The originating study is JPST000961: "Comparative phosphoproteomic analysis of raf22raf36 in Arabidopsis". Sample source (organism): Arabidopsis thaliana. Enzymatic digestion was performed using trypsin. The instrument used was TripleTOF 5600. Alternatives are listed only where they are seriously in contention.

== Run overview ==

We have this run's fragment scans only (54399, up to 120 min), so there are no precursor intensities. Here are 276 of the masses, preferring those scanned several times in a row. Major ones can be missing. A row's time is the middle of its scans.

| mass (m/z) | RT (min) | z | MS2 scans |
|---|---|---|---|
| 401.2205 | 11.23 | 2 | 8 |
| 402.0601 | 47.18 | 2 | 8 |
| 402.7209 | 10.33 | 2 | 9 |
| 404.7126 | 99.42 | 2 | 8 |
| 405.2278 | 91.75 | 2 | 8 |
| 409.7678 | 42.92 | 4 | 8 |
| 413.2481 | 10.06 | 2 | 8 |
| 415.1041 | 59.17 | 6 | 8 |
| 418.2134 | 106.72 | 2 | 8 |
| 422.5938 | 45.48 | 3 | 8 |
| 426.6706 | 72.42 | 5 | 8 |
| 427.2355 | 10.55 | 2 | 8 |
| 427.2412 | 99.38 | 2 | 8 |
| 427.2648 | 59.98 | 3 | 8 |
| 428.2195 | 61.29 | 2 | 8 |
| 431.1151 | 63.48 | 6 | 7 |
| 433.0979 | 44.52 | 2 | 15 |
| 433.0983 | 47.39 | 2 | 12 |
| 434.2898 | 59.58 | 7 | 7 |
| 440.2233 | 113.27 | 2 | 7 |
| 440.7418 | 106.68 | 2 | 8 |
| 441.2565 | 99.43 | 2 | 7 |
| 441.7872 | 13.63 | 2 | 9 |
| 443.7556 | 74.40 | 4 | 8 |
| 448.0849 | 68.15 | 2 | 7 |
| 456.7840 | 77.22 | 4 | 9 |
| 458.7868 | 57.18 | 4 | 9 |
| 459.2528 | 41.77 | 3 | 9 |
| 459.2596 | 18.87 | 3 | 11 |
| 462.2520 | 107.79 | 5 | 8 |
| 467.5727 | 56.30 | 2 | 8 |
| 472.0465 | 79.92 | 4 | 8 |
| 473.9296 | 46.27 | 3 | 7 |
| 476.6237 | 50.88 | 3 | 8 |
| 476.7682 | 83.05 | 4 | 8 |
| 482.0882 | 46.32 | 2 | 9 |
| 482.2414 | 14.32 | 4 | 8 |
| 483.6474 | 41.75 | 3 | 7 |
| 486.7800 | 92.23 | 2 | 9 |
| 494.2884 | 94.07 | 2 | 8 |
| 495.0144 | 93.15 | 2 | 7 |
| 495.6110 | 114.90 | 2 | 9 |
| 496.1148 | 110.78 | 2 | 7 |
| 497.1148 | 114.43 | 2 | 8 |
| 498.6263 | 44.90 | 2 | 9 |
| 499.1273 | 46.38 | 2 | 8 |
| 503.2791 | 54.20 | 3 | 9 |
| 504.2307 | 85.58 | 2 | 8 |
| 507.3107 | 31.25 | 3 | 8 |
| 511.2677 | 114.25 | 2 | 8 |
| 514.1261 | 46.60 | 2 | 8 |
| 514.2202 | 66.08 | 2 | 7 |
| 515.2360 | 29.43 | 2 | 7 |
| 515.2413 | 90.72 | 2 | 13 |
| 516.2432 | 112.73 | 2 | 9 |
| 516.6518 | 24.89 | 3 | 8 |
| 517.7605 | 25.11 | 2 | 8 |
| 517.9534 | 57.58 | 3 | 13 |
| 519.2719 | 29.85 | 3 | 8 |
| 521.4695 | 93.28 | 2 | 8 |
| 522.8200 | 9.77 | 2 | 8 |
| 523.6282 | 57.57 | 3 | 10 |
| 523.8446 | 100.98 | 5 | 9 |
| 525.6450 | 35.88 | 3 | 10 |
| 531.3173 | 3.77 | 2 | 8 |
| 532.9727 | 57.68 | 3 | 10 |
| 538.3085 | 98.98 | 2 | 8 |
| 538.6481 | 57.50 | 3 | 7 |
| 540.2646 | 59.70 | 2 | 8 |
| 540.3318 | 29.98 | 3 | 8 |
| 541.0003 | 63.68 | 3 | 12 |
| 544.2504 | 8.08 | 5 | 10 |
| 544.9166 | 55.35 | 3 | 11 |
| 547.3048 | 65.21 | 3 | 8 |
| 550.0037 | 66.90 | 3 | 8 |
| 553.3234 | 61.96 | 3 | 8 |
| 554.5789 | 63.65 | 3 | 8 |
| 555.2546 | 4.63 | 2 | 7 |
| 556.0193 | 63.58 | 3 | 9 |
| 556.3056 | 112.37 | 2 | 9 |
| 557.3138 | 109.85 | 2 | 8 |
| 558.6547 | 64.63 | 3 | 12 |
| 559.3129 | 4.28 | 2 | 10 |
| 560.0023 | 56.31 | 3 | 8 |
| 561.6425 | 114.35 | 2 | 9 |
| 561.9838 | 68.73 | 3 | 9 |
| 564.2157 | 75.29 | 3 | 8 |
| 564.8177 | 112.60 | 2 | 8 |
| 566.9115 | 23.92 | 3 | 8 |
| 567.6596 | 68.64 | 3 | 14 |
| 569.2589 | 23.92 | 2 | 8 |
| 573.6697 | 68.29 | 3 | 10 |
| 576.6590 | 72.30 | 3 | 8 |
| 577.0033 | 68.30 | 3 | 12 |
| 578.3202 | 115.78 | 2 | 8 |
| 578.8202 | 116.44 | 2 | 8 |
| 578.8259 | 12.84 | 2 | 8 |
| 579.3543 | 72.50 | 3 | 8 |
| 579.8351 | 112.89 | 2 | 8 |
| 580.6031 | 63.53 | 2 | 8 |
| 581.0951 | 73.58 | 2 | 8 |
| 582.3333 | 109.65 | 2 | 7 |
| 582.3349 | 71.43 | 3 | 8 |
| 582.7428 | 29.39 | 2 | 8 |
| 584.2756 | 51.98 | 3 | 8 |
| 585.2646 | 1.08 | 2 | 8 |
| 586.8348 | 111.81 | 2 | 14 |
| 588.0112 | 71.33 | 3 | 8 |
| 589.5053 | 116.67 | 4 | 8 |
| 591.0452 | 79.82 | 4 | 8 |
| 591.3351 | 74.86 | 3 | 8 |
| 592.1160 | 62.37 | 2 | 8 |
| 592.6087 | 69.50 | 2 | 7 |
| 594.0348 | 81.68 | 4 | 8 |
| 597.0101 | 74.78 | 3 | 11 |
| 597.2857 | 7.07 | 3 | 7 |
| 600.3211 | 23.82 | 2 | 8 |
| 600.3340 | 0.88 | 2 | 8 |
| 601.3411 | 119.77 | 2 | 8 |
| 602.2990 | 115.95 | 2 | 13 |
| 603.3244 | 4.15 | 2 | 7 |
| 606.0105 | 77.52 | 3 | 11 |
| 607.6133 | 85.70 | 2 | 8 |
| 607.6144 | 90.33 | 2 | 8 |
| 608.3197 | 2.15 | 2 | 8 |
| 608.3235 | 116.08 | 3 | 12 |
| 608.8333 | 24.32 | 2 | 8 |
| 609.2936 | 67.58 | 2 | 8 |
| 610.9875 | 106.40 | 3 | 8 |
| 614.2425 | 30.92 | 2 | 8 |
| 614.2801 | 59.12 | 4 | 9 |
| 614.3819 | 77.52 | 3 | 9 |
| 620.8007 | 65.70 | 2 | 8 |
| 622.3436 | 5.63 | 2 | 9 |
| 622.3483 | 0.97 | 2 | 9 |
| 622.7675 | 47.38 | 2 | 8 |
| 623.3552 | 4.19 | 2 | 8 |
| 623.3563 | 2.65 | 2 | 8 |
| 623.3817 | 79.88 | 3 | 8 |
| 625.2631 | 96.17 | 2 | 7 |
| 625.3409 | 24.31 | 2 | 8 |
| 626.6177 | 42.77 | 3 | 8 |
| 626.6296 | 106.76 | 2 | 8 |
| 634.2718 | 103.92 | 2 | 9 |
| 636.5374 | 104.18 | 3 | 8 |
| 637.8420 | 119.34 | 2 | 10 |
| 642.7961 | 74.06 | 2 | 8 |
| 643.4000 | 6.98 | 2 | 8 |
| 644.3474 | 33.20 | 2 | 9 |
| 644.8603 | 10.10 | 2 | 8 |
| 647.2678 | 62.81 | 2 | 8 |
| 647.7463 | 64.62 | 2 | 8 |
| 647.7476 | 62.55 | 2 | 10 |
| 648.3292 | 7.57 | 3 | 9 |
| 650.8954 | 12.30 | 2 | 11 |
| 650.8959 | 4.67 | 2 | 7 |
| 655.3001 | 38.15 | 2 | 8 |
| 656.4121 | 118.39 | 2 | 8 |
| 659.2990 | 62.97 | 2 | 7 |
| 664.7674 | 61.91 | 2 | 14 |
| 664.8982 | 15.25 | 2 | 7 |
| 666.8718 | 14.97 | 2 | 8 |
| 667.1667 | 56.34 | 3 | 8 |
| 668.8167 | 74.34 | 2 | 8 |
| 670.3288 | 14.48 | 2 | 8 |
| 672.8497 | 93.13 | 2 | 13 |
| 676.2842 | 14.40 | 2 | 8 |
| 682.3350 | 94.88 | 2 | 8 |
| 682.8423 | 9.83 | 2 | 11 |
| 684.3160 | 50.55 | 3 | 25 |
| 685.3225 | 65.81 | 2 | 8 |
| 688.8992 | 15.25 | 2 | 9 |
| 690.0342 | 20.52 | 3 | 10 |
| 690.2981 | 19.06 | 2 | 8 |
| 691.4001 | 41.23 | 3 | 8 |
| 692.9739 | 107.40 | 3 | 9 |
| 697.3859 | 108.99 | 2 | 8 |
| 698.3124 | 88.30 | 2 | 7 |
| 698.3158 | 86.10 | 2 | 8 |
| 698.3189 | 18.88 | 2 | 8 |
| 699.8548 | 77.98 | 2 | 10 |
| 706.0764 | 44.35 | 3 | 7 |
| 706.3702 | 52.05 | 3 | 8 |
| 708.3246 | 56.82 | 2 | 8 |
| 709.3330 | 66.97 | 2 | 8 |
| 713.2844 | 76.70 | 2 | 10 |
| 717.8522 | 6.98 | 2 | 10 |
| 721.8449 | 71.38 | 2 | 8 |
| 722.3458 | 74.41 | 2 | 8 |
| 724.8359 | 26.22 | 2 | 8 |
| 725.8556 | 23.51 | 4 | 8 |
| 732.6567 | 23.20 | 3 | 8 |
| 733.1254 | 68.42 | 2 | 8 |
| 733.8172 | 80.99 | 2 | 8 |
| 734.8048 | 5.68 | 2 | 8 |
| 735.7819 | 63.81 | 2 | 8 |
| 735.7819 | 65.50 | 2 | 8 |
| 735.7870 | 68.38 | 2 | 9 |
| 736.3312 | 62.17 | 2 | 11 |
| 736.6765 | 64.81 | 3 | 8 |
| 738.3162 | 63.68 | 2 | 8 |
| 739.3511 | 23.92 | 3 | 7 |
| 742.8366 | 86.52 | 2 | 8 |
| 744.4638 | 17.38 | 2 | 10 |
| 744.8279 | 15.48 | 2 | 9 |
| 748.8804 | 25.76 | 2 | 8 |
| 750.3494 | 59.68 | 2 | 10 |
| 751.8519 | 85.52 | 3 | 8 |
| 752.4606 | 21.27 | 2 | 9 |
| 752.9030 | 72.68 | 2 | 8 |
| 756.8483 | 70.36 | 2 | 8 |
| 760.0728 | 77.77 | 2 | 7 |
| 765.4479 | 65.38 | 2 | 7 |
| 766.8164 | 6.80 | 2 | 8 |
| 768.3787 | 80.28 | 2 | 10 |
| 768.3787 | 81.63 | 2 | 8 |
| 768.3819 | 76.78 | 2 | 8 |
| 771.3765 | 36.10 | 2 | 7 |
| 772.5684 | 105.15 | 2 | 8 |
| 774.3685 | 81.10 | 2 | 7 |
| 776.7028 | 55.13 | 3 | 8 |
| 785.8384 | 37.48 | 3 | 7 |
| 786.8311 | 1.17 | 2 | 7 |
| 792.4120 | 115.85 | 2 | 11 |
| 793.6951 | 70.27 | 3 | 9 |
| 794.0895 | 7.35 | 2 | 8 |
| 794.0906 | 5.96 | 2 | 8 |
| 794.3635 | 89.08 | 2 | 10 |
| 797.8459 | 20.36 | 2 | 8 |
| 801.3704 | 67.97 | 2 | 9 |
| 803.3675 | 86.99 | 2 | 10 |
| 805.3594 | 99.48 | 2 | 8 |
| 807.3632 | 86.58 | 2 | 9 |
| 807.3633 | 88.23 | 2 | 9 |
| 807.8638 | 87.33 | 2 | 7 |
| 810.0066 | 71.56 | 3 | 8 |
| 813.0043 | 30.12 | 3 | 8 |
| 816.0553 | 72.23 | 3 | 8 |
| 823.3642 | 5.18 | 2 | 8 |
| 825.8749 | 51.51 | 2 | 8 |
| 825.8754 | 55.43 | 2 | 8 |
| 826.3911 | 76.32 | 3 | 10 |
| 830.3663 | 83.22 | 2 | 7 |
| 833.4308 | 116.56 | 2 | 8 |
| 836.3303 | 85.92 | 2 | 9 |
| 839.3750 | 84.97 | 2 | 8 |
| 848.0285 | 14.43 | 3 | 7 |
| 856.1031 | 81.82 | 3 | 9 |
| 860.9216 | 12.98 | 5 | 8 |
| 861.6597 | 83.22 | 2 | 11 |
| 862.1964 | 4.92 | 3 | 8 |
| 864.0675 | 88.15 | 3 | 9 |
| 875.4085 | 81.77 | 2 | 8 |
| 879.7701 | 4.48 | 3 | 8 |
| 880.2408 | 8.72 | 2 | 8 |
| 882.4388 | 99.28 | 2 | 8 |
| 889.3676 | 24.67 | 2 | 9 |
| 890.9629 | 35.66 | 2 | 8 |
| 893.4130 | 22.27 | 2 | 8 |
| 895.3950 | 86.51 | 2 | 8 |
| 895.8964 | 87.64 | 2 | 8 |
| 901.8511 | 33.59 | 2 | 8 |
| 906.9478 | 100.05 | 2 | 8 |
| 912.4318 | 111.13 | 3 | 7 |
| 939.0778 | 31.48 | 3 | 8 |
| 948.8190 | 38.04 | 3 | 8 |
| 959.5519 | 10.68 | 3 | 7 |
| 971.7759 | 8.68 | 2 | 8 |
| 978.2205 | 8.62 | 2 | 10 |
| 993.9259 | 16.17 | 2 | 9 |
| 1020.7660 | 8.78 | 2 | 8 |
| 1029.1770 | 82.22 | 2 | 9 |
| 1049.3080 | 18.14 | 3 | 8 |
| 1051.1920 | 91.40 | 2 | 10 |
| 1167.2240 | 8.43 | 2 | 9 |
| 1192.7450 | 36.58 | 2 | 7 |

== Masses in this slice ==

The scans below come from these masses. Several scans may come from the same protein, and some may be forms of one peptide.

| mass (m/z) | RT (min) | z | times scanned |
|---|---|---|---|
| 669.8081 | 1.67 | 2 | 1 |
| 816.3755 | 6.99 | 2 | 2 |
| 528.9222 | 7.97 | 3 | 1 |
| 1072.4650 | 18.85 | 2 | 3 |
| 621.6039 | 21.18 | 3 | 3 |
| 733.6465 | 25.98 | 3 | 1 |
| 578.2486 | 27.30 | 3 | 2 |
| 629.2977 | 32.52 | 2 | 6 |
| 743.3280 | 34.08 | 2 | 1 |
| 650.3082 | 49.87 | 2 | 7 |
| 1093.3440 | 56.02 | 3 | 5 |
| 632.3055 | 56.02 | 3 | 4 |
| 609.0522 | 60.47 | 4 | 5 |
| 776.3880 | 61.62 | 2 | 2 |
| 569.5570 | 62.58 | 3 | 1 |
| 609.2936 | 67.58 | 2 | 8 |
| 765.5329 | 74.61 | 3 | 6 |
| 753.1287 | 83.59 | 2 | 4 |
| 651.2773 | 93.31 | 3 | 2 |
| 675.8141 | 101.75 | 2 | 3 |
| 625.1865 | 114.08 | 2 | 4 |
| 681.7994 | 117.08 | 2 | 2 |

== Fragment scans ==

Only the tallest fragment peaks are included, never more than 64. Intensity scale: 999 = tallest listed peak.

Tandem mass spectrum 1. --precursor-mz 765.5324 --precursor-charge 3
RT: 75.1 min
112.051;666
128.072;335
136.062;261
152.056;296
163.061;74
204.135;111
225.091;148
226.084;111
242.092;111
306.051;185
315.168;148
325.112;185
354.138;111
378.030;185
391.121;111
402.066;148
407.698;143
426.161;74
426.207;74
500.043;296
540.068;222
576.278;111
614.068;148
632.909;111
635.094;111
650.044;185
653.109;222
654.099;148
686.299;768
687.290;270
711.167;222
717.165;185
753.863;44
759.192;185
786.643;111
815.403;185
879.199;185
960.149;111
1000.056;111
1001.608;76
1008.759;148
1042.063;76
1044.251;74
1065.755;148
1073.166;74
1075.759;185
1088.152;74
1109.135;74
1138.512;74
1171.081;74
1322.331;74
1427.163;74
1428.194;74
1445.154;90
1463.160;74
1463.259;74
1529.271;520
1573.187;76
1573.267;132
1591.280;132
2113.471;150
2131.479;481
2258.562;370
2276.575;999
Interpreted peaks: none made
Peptide: no confident match

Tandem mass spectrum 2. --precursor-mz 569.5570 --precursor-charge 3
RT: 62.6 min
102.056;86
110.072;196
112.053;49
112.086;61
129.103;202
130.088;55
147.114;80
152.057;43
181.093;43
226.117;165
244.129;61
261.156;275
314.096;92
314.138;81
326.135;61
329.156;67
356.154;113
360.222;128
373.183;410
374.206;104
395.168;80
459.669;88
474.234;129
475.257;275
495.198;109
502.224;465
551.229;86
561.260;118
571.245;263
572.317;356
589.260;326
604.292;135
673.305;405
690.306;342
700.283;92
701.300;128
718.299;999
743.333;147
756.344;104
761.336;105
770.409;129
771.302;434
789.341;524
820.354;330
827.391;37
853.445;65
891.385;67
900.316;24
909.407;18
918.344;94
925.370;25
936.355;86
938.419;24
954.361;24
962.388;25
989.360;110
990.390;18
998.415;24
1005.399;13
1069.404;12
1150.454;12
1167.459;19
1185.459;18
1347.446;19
Interpreted peaks:
| m/z | ion |
|---|---|
| 147.114 | y1 |
| 261.156 | y2 |
| 360.222 | y3 |
| 475.257 | y4 |
| 604.292 | y5 |
| 771.302 | y6 |
| 918.344 | y7 |
| 459.669 | y7++ |
| 989.360 | y8 |
| 373.183 | b3 |
| 502.224 | b4 |
| 589.260 | b5 |
| 718.299 | b6 |
| 789.341 | b7 |
| 395.168 | b7++ |
| 936.355 | b8 |
| 1347.446 | b11 |
| 129.103 | y1-H2O |
| 130.088 | y1-NH3 |
| 244.129 | y2-NH3 |
| 673.305 | y6-H3PO4 |
| 820.354 | y7-H3PO4 |
| 900.316 | y7-H2O |
| 891.385 | y8-H3PO4 |
| 925.370 | y8-CH4SO |
| 356.154 | b3-NH3 |
| 571.245 | b5-H2O |
| 700.283 | b6-H2O |
| 1005.399 | b9-H3PO4 |
| 474.234 | a4 |
| 561.260 | a5 |
| 690.306 | a6 |
| 102.056 | imm. E |
| 112.086 | imm. R-NH3 |
Peptide: RTDESEAM(+15.99)S(+79.97)EDVNK - very strong, 99%
From: Protein CROWDED NUCLEI 1 (CRWN1, F4HRT5)

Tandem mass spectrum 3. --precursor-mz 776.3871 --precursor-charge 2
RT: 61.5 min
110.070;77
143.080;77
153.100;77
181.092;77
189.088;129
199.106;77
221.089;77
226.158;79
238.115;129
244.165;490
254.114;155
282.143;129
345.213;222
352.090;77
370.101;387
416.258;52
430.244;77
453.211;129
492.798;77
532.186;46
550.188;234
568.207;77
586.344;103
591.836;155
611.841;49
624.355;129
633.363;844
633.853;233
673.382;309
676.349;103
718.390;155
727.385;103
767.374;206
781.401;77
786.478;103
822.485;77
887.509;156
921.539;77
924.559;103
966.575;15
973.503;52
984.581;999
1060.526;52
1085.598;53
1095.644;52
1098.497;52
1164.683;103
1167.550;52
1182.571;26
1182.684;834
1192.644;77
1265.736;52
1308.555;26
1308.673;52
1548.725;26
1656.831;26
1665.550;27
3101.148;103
Interpreted peaks:
| m/z | ion |
|---|---|
| 244.165 | y2 |
| 345.213 | y3 |
| 416.258 | y4 |
| 673.382 | y7 |
| 786.478 | y8 |
| 887.509 | y9 |
| 984.581 | y10 |
| 492.798 | y10++ |
| 1182.684 | y12 |
| 591.836 | y12++ |
| 189.088 | b2 |
| 370.101 | b3 |
| 568.207 | b5 |
| 226.158 | y2-H2O |
| 966.575 | y10-H2O |
| 1164.683 | y12-H2O |
| 1265.736 | y13-H3PO4 |
| 633.363 | y13-H3PO4++ |
| 352.090 | b3-H2O |
| 550.188 | b5-H2O |
| 781.401 | b8-H3PO4 |
| 727.385 | prec-H3PO4++ |
| 767.374 | prec-H2O++ |
Peptide: STT(+79.97)PTPTLSGLATPK - very strong, 99%
From: hypothetical protein (AT9943_LOCUS18968, A0A7G2F6Y8)

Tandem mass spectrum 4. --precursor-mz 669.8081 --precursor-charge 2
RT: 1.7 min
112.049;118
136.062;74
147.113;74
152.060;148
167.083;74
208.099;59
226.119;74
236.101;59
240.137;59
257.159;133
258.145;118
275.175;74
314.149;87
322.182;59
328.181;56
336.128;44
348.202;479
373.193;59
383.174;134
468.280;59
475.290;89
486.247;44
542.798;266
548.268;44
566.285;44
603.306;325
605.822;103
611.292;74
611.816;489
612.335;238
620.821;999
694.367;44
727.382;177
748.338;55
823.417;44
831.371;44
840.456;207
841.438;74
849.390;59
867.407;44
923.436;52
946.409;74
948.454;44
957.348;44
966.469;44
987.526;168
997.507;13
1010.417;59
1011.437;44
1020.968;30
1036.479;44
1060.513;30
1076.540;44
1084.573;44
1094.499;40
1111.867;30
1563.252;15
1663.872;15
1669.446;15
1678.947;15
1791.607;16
Interpreted peaks:
| m/z | ion |
|---|---|
| 147.113 | y1 |
| 275.175 | y2 |
| 475.290 | y4 |
| 612.335 | y5 |
| 727.382 | y6 |
| 840.456 | y7 |
| 987.526 | y8 |
| 1084.573 | y9 |
| 542.798 | y9++ |
| 257.159 | y2-H2O |
| 258.145 | y2-NH3 |
| 823.417 | y7-NH3 |
| 867.407 | b8-H3PO4 |
| 966.469 | b9-H3PO4 |
| 620.821 | prec-H3PO4++ |
Peptide: SS(+79.97)PFIDHTVQK - weak, 50% / S(+79.97)SPFIDHTVQK - weak, 45%
The doubt is over which residue is modified.
From: RNA recognition motif (RRM)-containing protein (ATSPEN2, F4JRD9)

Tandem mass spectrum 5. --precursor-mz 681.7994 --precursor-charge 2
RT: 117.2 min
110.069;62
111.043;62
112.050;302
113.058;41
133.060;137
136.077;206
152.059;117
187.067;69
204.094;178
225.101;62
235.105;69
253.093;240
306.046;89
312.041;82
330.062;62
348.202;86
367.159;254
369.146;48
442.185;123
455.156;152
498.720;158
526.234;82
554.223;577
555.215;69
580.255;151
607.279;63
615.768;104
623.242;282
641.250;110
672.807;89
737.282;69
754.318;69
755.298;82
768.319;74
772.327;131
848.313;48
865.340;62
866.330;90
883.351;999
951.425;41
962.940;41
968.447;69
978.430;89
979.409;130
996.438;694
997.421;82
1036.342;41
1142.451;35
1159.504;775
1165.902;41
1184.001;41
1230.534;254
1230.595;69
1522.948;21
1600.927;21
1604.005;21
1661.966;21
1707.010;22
Interpreted peaks:
| m/z | ion |
|---|---|
| 133.060 | y1 |
| 367.159 | y3 |
| 253.093 | b2 |
| 455.156 | b4 |
| 554.223 | b5 |
| 641.250 | b6 |
| 755.298 | b7 |
| 883.351 | b8 |
| 442.185 | b8++ |
| 996.438 | b9 |
| 498.720 | b9++ |
| 1159.504 | b10 |
| 580.255 | b10++ |
| 1230.534 | b11 |
| 615.768 | b11++ |
| 623.242 | b6-H2O |
| 737.282 | b7-H2O |
| 369.146 | b7-H2O++ |
| 865.340 | b8-H2O |
| 866.330 | b8-NH3 |
| 978.430 | b9-H2O |
| 979.409 | b9-NH3 |
| 225.101 | a2 |
| 968.447 | a9 |
| 672.807 | prec-H2O++ |
| 110.069 | imm. H |
| 136.077 | imm. Y |
Peptide: DHSDVSNQLYAN - very strong, 99%
From: V-type proton ATPase subunit B2 (VHA-B2, Q9SZN1) (or a close relative)

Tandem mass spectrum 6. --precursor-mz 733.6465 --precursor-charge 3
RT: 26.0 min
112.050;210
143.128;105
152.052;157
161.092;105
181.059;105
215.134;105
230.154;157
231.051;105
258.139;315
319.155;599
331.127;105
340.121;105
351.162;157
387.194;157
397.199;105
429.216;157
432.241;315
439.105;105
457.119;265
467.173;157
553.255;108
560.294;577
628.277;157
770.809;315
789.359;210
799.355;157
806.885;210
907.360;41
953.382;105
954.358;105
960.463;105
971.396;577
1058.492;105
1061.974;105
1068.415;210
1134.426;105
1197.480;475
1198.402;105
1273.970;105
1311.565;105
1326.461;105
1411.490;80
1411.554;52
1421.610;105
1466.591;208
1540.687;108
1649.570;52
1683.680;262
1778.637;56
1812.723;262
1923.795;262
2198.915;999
Interpreted peaks:
| m/z | ion |
|---|---|
| 319.155 | y3 |
| 432.241 | y4 |
| 560.294 | y5 |
| 789.359 | y8 |
| 1326.461 | y10 |
| 770.809 | y12++ |
| 1812.723 | y15 |
| 971.396 | y16++ |
| 258.139 | b3 |
| 387.194 | b4 |
| 1923.795 | y16-H2O |
| 230.154 | a3 |
Peptide: SGIESNATLEC(+305.07)GGDQIGDK - weak, 40%
From: Aldehyde dehydrogenase family 2 member B4, mitochondrial (ALDH2B4, Q9SU63), if the peptide is right

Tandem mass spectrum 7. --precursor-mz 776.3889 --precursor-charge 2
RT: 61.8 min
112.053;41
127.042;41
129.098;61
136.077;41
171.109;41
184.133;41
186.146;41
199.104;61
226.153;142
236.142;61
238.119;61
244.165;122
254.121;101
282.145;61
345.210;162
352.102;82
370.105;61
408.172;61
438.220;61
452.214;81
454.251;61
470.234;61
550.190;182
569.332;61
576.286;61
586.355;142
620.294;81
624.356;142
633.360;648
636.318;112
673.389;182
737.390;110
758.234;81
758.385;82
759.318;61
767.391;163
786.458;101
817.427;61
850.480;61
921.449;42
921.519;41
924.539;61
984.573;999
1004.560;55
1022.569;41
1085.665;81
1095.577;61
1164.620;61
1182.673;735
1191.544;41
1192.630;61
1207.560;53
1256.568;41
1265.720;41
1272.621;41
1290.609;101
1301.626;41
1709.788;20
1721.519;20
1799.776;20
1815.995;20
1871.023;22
The same precursor as scan 3 and at about the same time. The peaks in common include scan 3's b3, y2, y3, y7, y10 and y12.
Interpreted peaks:
| m/z | ion |
|---|---|
| 244.165 | y2 |
| 345.210 | y3 |
| 586.355 | y6 |
| 673.389 | y7 |
| 984.573 | y10 |
| 1182.673 | y12 |
| 370.105 | b3 |
| 1207.560 | b12 |
| 226.153 | y2-H2O |
| 569.332 | y6-NH3 |
| 1265.720 | y13-H3PO4 |
| 633.360 | y13-H3PO4++ |
| 550.190 | b5-H2O |
| 1290.609 | b13-H2O |
| 767.391 | prec-H2O++ |
Peptide: STT(+79.97)PTPTLSGLATPK - strong, 95%
From: hypothetical protein (AT9943_LOCUS18968, A0A7G2F6Y8)

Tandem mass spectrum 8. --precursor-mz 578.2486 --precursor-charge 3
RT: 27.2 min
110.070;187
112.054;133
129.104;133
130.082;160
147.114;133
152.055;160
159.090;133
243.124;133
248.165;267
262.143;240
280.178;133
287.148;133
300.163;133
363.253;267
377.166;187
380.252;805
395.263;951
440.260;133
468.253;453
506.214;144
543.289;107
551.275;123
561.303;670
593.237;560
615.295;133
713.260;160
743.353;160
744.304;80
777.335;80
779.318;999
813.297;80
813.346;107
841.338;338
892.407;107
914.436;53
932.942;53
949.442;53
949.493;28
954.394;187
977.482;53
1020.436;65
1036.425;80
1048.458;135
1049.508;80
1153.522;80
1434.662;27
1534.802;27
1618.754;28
Interpreted peaks:
| m/z | ion |
|---|---|
| 147.114 | y1 |
| 262.143 | y2 |
| 377.166 | y3 |
| 506.214 | y4 |
| 593.237 | y5 |
| 779.318 | y6 |
| 892.407 | y7 |
| 713.260 | b5 |
| 841.338 | b6 |
| 954.394 | b7 |
| 129.104 | y1-H2O |
| 468.253 | b4-H3PO4 |
| 615.295 | b5-H3PO4 |
| 743.353 | b6-H3PO4 |
| 159.090 | imm. W |
Peptide: IRS(+79.97)EM(+15.99)QIWSEDDK - very strong, 99%
From: Sucrose-phosphate synthase 4 (SPS4, F4JLK2)

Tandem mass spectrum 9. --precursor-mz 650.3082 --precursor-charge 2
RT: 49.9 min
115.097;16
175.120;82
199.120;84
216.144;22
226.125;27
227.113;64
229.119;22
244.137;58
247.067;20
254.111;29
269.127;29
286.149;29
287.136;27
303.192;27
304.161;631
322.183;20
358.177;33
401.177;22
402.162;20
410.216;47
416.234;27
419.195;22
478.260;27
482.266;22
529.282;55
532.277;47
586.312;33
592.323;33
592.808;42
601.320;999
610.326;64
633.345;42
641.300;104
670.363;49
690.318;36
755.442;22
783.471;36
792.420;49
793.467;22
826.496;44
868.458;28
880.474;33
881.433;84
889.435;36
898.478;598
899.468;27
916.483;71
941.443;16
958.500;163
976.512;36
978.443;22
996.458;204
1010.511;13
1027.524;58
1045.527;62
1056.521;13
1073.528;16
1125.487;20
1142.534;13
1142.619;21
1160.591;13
Interpreted peaks:
| m/z | ion |
|---|---|
| 175.120 | y1 |
| 304.161 | y2 |
| 419.195 | y3 |
| 532.277 | y4 |
| 792.420 | y6 |
| 244.137 | b2 |
| 881.433 | b7 |
| 996.458 | b8 |
| 1125.487 | b9 |
| 286.149 | y2-H2O |
| 287.136 | y2-NH3 |
| 401.177 | y3-H2O |
| 402.162 | y3-NH3 |
| 958.500 | y8-H3PO4 |
| 1045.527 | y9-H3PO4 |
| 227.113 | b2-NH3 |
| 410.216 | b4-H3PO4 |
| 670.363 | b6-H3PO4 |
| 898.478 | b8-H3PO4 |
| 978.443 | b8-H2O |
| 1027.524 | b9-H3PO4 |
| 216.144 | a2 |
| 601.320 | prec-H3PO4++ |
| 641.300 | prec-H2O++ |
| 229.119 | int(LD) |
Peptide: RSPS(+79.97)FILDER - weak, 55% / RS(+79.97)PSFILDER - weak, 40%
The doubt is over which residue is modified.
From: Translation initiation factor eIF2B subunit alpha (At1g72340, A0A1P8AVS2)

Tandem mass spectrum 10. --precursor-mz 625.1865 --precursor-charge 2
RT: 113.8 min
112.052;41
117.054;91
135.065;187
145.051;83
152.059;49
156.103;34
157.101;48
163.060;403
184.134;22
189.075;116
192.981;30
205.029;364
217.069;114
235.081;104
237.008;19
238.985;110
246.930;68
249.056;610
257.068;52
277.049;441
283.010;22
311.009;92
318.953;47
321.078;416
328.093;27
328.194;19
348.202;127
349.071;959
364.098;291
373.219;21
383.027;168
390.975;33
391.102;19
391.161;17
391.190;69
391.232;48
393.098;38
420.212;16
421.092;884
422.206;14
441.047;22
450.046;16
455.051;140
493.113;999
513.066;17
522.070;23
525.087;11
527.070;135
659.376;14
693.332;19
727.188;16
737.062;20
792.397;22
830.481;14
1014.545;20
Interpreted peaks: none made
Peptide: unknown

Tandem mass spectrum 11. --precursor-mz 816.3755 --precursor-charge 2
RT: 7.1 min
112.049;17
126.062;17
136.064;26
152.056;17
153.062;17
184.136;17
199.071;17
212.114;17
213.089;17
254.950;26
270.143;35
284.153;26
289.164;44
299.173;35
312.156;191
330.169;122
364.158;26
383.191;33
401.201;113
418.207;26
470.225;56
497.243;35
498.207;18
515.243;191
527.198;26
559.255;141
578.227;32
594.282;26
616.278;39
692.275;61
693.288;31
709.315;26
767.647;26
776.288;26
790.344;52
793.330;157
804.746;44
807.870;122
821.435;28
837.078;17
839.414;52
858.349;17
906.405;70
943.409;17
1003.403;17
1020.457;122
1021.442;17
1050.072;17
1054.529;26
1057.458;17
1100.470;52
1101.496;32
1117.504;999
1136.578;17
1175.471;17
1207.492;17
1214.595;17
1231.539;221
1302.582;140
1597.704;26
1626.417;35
Interpreted peaks:
| m/z | ion |
|---|---|
| 289.164 | y2 |
| 418.207 | y3 |
| 578.227 | y4 |
| 692.275 | y5 |
| 793.330 | y6 |
| 906.405 | y7 |
| 1020.457 | y8 |
| 1117.504 | y9 |
| 559.255 | y9++ |
| 1231.539 | y10 |
| 616.278 | y10++ |
| 1302.582 | y11 |
| 330.169 | b3 |
| 401.201 | b4 |
| 515.243 | b5 |
| 839.414 | b8 |
| 1054.529 | b10 |
| 776.288 | y6-NH3 |
| 1100.470 | y9-NH3 |
| 199.071 | b2-H2O |
| 312.156 | b3-H2O |
| 383.191 | b4-H2O |
| 497.243 | b5-H2O |
| 594.282 | b6-H2O |
| 709.315 | b7-NH3 |
| 807.870 | prec-NH3++ |
| 299.173 | int(IAN) |
Peptide: DTIANPNLTNC(+57.02)ENR - very strong, 99%
From: Peptidyl-prolyl cis-trans isomerase CYP26-2, chloroplastic (CYP26-2, F4HTT6)

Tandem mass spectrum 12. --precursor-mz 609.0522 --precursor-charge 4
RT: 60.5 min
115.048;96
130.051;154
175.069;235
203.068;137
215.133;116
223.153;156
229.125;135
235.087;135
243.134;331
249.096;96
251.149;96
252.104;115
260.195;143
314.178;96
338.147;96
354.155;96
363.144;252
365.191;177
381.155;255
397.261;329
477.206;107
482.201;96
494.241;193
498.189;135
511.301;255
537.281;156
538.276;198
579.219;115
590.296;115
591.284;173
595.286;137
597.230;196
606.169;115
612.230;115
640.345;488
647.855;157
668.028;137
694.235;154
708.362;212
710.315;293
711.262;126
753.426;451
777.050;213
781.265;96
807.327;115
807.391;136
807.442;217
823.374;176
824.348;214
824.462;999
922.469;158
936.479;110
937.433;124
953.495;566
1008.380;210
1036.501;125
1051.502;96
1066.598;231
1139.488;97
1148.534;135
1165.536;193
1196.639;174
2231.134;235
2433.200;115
Interpreted peaks:
| m/z | ion |
|---|---|
| 260.195 | y2 |
| 397.261 | y3 |
| 511.301 | y4 |
| 640.345 | y5 |
| 753.426 | y6 |
| 824.462 | y7 |
| 953.495 | y8 |
| 1066.598 | y9 |
| 647.855 | y11++ |
| 668.028 | y18+++ |
| 2231.134 | y20 |
| 203.068 | b2 |
| 1139.488 | b11 |
| 807.442 | y7-NH3 |
| 936.479 | y8-NH3 |
| 175.069 | a2 |
| 2433.200 | prec |
| 338.147 | int(EHA) |
| 363.144 | int(ENH-H2O) |
| 365.191 | int(NHL) |
| 381.155 | int(ENH) |
Peptide: DSNDGSEHALLVELEALENHLK - very strong, 99%
From: Glutathione S-transferase DHAR1, mitochondrial (DHAR1, Q9FWR4)

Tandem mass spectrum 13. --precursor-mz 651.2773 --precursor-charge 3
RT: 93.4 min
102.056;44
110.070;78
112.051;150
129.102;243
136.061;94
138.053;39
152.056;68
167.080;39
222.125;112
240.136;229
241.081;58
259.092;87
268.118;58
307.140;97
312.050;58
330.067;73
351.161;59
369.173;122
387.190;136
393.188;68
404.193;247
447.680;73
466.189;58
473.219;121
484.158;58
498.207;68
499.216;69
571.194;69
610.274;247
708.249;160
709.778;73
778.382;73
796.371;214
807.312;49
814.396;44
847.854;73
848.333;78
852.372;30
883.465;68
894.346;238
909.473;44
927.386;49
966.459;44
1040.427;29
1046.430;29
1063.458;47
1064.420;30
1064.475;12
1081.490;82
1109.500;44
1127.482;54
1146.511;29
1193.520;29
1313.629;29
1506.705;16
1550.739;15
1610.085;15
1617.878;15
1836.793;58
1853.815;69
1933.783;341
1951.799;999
Interpreted peaks:
| m/z | ion |
|---|---|
| 307.140 | y2 |
| 404.193 | y3 |
| 571.194 | y4 |
| 708.249 | y5 |
| 807.312 | y6 |
| 894.346 | y7 |
| 447.680 | y7++ |
| 1064.475 | y9 |
| 847.854 | y14++ |
| 387.190 | b3 |
| 129.102 | y1-H2O |
| 473.219 | y4-H3PO4 |
| 610.274 | y5-H3PO4 |
| 796.371 | y7-H3PO4 |
| 909.473 | y8-H3PO4 |
| 1046.430 | y9-H2O |
| 1081.490 | y10-H3PO4 |
| 240.136 | b2-H2O |
| 369.173 | b3-H2O |
| 927.386 | b8-H2O |
| 1127.482 | b10-H2O |
| 102.056 | a1 |
| 1951.799 | prec |
| 241.081 | int(EE-H2O) |
| 259.092 | int(EE) |
| 110.070 | imm. H |
Peptide: EKEEEQDGLSVHS(+79.97)PC(+57.02)K - very strong, 99%
From: SNS1 (AXX17_At1g26830, A0A178W650)

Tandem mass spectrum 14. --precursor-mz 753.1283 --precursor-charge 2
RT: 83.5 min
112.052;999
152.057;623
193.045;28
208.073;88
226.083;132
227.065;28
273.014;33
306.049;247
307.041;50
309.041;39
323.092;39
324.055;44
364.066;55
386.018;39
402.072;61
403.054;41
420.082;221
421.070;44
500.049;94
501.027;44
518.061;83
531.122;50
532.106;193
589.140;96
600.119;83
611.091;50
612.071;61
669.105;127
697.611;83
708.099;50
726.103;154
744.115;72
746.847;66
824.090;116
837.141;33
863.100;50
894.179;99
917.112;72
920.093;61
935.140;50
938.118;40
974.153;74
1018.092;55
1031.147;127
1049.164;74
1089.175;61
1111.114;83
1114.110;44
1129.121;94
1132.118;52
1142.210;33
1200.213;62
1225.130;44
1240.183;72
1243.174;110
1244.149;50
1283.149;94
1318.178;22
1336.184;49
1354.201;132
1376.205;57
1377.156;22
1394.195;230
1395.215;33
Interpreted peaks: none made
Peptide: no confident match

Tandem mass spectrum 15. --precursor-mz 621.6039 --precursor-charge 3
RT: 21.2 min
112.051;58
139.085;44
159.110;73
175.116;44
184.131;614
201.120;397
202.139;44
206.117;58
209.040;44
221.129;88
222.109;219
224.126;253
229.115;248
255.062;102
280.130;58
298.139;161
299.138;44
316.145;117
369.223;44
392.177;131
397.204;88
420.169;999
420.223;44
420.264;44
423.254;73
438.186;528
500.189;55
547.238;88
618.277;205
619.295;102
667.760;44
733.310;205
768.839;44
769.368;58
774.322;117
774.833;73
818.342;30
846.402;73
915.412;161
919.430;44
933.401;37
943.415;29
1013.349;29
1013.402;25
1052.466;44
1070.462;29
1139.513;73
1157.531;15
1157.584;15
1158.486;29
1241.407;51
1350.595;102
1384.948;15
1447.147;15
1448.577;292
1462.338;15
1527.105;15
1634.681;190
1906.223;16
Interpreted peaks:
| m/z | ion |
|---|---|
| 175.116 | y1 |
| 547.238 | y4 |
| 618.277 | y5 |
| 733.310 | y6 |
| 846.402 | y7 |
| 1013.402 | y8 |
| 667.760 | y11++ |
| 1448.577 | y13 |
| 774.322 | y14++ |
| 1634.681 | y15 |
| 229.115 | b2 |
| 316.145 | b3 |
| 915.412 | y8-H3PO4 |
| 1052.466 | y9-H3PO4 |
| 1139.513 | y10-H3PO4 |
| 1350.595 | y13-H3PO4 |
| 768.839 | y15-H3PO4++ |
| 298.139 | b3-H2O |
| 397.204 | b4-H2O |
| 919.430 | b10-H3PO4 |
| 500.189 | b10-H2O++ |
| 201.120 | a2 |
Peptide: DLSVGGPSHS(+79.97)LDAENER - strong, 95%
From: Uncharacterized protein (AN1_LOCUS1855, A0A654EBN1)

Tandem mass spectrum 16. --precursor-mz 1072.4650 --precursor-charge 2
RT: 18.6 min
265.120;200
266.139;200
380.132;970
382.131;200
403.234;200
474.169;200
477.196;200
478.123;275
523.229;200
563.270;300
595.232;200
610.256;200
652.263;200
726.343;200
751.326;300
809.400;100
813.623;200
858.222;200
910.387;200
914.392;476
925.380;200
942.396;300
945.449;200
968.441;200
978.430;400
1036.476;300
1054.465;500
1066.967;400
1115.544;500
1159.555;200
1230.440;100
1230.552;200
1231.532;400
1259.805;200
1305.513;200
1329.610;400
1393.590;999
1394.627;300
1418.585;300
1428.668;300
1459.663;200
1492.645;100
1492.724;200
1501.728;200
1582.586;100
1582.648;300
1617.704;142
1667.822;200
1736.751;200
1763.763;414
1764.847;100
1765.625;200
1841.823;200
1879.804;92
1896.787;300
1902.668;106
Interpreted peaks:
| m/z | ion |
|---|---|
| 726.343 | y5 |
| 1230.552 | y9 |
| 1393.590 | y10 |
| 1492.645 | y11 |
| 1736.751 | y13 |
| 942.396 | y14++ |
| 523.229 | b4 |
| 652.263 | b5 |
| 751.326 | b6 |
| 914.392 | b7 |
| 1305.513 | b10 |
| 1418.585 | b11 |
| 1896.787 | b14 |
| 1428.668 | y11-CH4SO |
| 910.387 | y14-CH4SO++ |
Peptide: FIM(+15.99)DEVYDM(+15.99)ELYEWTK - very strong, 99%
From: Probable elongation factor 1-gamma 1 (At1g09640, O04487) (or a close relative)

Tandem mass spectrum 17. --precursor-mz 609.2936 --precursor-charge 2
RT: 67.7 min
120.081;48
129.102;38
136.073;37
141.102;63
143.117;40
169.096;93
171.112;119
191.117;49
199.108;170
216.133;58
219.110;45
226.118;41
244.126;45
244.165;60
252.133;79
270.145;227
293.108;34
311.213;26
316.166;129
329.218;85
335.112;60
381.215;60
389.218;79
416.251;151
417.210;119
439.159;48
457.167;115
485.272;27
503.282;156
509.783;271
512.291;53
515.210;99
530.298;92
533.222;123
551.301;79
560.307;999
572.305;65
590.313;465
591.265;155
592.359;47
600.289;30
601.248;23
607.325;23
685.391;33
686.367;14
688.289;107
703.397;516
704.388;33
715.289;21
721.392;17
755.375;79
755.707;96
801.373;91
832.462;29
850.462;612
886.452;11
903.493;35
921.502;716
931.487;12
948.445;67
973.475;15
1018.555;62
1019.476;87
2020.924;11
Interpreted peaks:
| m/z | ion |
|---|---|
| 601.248 | y5 |
| 688.289 | y6 |
| 801.373 | y7 |
| 948.445 | y8 |
| 1019.476 | y9 |
| 199.108 | b2 |
| 270.145 | b3 |
| 417.210 | b4 |
| 530.298 | b5 |
| 129.102 | y1-H2O |
| 216.133 | y2-H3PO4 |
| 329.218 | y3-H3PO4 |
| 416.251 | y4-H3PO4 |
| 503.282 | y5-H3PO4 |
| 590.313 | y6-H3PO4 |
| 703.397 | y7-H3PO4 |
| 850.462 | y8-H3PO4 |
| 921.502 | y9-H3PO4 |
| 1018.555 | y10-H3PO4 |
| 509.783 | y10-H3PO4++ |
| 252.133 | b3-H2O |
| 512.291 | b5-H2O |
| 886.452 | b9-H2O |
| 171.112 | a2 |
| 389.218 | a4 |
| 560.307 | prec-H3PO4++ |
| 600.289 | prec-H2O++ |
| 141.102 | int(PA-CO) |
| 169.096 | int(PA) |
| 191.117 | int(AF-CO) |
| 219.110 | int(AF) |
| 316.166 | int(PAF) |
| 120.081 | imm. F |
Peptide: TPAFLSSSLS(+79.97)K - strong, 95%
From: ADP-ribosylation factor GTPase-activating protein AGD12 (AGD12, Q9FVJ3)

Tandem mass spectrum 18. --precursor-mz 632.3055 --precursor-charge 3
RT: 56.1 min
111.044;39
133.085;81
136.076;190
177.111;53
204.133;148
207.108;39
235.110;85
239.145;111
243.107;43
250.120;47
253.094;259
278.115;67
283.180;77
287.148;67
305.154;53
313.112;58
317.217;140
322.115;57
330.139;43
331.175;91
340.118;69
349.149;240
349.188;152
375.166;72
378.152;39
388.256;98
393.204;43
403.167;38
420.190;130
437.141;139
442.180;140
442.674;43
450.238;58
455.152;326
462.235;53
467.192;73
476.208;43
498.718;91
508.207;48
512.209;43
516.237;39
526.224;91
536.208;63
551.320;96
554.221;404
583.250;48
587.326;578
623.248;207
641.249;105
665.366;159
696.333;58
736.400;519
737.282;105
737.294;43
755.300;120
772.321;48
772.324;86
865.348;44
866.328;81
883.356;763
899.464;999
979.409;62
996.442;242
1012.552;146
Against scan 5, the neutral mass is about 532.31 Da heavier. The peaks in common include that scan's b4, b5, b6, b7, b8, b8++, b9 and b9++. Moved by the same mass: scan 5's y1 to 665.366 (y6 here), y3 to 899.464 (y8 here).
Interpreted peaks:
| m/z | ion |
|---|---|
| 204.133 | y2 |
| 317.217 | y3 |
| 388.256 | y4 |
| 551.320 | y5 |
| 665.366 | y6 |
| 736.400 | y7 |
| 899.464 | y8 |
| 450.238 | y8++ |
| 1012.552 | y9 |
| 253.094 | b2 |
| 455.152 | b4 |
| 554.221 | b5 |
| 641.249 | b6 |
| 755.300 | b7 |
| 378.152 | b7++ |
| 883.356 | b8 |
| 442.180 | b8++ |
| 996.442 | b9 |
| 498.718 | b9++ |
| 322.115 | b3-H2O |
| 437.141 | b4-H2O |
| 536.208 | b5-H2O |
| 623.248 | b6-H2O |
| 737.282 | b7-H2O |
| 865.348 | b8-H2O |
| 866.328 | b8-NH3 |
| 979.409 | b9-NH3 |
| 526.224 | a5 |
| 235.110 | int(YA) |
| 243.107 | int(NQ) |
| 250.120 | int(NY-CO) |
| 278.115 | int(NY) |
| 330.139 | int(SNQ) |
| 349.149 | int(YAN) |
| 420.190 | int(ANYA) |
| 462.235 | int(LYAN) |
| 136.076 | imm. Y |
Peptide: DHSDVSNQLYANYAIGK - very strong, 99%
From: V-type proton ATPase subunit B2 (VHA-B2, Q9SZN1) (or a close relative)

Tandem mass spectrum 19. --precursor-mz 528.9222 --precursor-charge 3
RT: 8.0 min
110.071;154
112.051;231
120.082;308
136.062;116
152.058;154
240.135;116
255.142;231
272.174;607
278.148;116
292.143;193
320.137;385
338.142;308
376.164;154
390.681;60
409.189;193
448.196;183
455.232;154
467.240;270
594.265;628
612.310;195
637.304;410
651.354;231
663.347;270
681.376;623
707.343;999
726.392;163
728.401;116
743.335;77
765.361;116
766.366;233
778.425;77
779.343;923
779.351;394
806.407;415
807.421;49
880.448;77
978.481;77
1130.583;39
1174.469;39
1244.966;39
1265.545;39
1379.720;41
Interpreted peaks:
| m/z | ion |
|---|---|
| 272.174 | y2 |
| 779.343 | y7 |
| 338.142 | b3 |
| 409.189 | b4 |
| 594.265 | b6 |
| 707.343 | b7 |
| 806.407 | b8 |
| 255.142 | y2-NH3 |
| 681.376 | y7-H3PO4 |
| 320.137 | b3-H2O |
| 448.196 | b5-H2O |
| 110.071 | imm. H |
Peptide: EAHAGQLVPVGSS(+79.97)PR - moderate, 65% / EAHAGQLVPVGS(+79.97)SPR - very weak, 20%
The doubt is over which residue is modified.
From: Nuclear pore complex protein NUP93A (NUP93A, O22224)

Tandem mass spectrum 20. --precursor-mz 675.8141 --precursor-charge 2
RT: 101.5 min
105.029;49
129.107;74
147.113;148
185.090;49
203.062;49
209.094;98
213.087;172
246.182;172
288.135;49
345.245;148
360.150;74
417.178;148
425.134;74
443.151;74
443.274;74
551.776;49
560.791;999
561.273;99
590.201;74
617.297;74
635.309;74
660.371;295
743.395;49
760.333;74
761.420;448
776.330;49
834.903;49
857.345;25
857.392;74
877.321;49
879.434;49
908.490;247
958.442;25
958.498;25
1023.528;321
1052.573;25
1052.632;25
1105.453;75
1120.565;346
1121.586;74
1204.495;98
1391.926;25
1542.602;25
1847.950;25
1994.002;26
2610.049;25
Interpreted peaks:
| m/z | ion |
|---|---|
| 147.113 | y1 |
| 246.182 | y2 |
| 345.245 | y3 |
| 660.371 | y5 |
| 761.420 | y6 |
| 908.490 | y7 |
| 1023.528 | y8 |
| 1120.565 | y9 |
| 560.791 | y9++ |
| 590.201 | b5 |
| 877.321 | b7 |
| 1105.453 | b9 |
| 1204.495 | b10 |
| 743.395 | y6-H2O |
| 551.776 | y9-H2O++ |
| 425.134 | b4-H2O |
| 185.090 | int(DP-CO) |
| 213.087 | int(DP) |
| 288.135 | int(TW) |
| 417.178 | int(TWE) |
| 776.330 | int(PDFTWE) |
Peptide: DDPDFTWEVVK - very strong, 99%
From: S-adenosylmethionine synthase 1 (SAM1, P23686) (or a close relative)

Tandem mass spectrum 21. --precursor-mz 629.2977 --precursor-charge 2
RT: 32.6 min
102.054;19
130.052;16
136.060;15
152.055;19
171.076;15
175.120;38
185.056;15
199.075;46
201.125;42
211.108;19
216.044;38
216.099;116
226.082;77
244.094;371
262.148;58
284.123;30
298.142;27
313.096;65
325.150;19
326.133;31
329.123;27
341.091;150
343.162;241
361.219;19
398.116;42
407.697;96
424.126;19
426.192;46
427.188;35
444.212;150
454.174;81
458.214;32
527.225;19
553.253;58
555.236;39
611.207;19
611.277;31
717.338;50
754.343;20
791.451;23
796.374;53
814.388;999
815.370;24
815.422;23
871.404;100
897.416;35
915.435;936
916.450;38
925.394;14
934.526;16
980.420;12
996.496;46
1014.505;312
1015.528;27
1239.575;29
Interpreted peaks:
| m/z | ion |
|---|---|
| 175.120 | y1 |
| 262.148 | y2 |
| 361.219 | y3 |
| 717.338 | y5 |
| 814.388 | y6 |
| 407.697 | y6++ |
| 915.435 | y7 |
| 458.214 | y7++ |
| 1014.505 | y8 |
| 244.094 | b2 |
| 343.162 | b3 |
| 444.212 | b4 |
| 796.374 | y6-H2O |
| 897.416 | y7-H2O |
| 996.496 | y8-H2O |
| 226.082 | b2-H2O |
| 325.150 | b3-H2O |
| 326.133 | b3-NH3 |
| 426.192 | b4-H2O |
| 427.188 | b4-NH3 |
| 216.099 | a2 |
| 201.125 | int(VT) |
| 313.096 | int(PY(+79.97)-CO) |
| 341.091 | int(PY(+79.97)) |
| 454.174 | int(PY(+79.97)L) |
| 102.054 | imm. E |
| 216.044 | imm. Y(ph) |
Peptide: NEVTPY(+79.97)LVSR - very strong, 99%
From: Serine/threonine-protein kinase PRP4 homolog (C24_LOCUS13896, A0A5S9XH86)

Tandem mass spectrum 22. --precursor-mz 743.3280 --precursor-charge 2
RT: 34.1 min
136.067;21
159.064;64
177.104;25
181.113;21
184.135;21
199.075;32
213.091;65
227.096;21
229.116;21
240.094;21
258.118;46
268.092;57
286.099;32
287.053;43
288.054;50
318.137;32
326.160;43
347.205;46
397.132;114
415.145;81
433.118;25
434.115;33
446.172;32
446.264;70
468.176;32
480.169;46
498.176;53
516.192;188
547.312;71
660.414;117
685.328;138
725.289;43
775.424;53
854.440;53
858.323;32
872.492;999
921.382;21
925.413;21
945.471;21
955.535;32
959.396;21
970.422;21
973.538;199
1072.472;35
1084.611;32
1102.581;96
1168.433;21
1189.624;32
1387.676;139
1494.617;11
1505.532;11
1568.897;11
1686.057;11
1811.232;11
Interpreted peaks:
| m/z | ion |
|---|---|
| 347.205 | y3 |
| 446.264 | y4 |
| 547.312 | y5 |
| 660.414 | y6 |
| 775.424 | y7 |
| 872.492 | y8 |
| 973.538 | y9 |
| 1102.581 | y10 |
| 1189.624 | y11 |
| 955.535 | y9-H2O |
Peptide: AS(+79.97)GSETPDLTVATR isolated at M+1 - moderate, 75% / ASGS(+79.97)ETPDLTVATR isolated at M+1 - very weak, 10%
The doubt is over which residue is modified.
From: Allene oxide synthase, chloroplastic (CYP74A, Q96242)

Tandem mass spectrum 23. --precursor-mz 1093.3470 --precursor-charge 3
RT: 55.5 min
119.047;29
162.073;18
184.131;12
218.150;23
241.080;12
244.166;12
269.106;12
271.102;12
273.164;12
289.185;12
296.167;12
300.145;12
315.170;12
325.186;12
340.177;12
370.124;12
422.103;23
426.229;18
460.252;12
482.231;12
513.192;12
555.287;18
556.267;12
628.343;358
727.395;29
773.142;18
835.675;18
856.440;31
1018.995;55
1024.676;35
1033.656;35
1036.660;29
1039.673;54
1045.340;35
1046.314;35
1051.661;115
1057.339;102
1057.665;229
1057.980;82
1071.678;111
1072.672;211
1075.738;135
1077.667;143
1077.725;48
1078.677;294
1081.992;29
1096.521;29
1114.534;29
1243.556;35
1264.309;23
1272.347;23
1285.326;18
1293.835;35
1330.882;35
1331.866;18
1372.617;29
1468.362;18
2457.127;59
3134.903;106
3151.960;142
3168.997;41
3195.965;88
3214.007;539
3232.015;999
Interpreted peaks: none made
Peptide: unknown

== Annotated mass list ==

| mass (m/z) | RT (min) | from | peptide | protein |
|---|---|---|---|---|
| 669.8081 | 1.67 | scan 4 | SS(+79.97)PFIDHTVQK (site uncertain) | ATSPEN2 |
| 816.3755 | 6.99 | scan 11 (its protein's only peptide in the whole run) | DTIANPNLTNC(+57.02)ENR | CYP26-2 (rests on one peptide) |
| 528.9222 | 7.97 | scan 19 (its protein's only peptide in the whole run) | EAHAGQLVPVGSS(+79.97)PR (site uncertain) | NUP93A (rests on one peptide) |
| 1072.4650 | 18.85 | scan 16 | FIM(+15.99)DEVYDM(+15.99)ELYEWTK | At1g09640 (or a close relative) |
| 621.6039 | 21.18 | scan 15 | DLSVGGPSHS(+79.97)LDAENER | Uncharacterized protein (A0A654EBN1) |
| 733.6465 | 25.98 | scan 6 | SGIESNATLEC(+305.07)GGDQIGDK (only a guess) | ALDH2B4, if the peptide is right |
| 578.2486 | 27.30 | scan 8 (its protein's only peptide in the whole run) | IRS(+79.97)EM(+15.99)QIWSEDDK | SPS4 (rests on one peptide) |
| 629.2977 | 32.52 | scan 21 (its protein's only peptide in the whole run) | NEVTPY(+79.97)LVSR | Serine/threonine-protein kinase PRP4 homolog (A0A5S9XH86) (rests on one peptide) |
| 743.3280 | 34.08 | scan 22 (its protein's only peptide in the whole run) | AS(+79.97)GSETPDLTVATR isolated at M+1 (site uncertain) | CYP74A (rests on one peptide) |
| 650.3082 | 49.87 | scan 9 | RSPS(+79.97)FILDER (site uncertain) | Translation initiation factor eIF2B subunit alpha (A0A1P8AVS2) |
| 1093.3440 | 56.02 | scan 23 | unlabelled | - |
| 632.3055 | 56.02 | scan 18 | DHSDVSNQLYANYAIGK | VHA-B2 (or a close relative) |
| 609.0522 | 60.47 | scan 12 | DSNDGSEHALLVELEALENHLK | DHAR1 |
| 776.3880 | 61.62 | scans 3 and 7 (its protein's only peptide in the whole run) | STT(+79.97)PTPTLSGLATPK | hypothetical protein (A0A7G2F6Y8) (rests on one peptide) |
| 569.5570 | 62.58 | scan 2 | RTDESEAM(+15.99)S(+79.97)EDVNK | CRWN1 |
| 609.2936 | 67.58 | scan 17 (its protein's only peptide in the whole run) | TPAFLSSSLS(+79.97)K | AGD12 (rests on one peptide) |
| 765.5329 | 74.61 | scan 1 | unlabelled | - |
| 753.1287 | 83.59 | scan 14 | unlabelled | - |
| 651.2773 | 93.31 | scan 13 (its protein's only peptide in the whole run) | EKEEEQDGLSVHS(+79.97)PC(+57.02)K | SNS1 (A0A178W650) (rests on one peptide) |
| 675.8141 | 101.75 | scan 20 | DDPDFTWEVVK | SAM1 (or a close relative) |
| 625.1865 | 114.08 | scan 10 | unlabelled | - |
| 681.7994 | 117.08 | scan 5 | DHSDVSNQLYAN | VHA-B2 (or a close relative) |

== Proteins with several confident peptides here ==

- Scans 5 and 18: 2 peptides of V-type proton ATPase subunit B2 (VHA-B2, Q9SZN1). These scans cover residues 391-407 of its 487 residues. Each could also come from a close relative.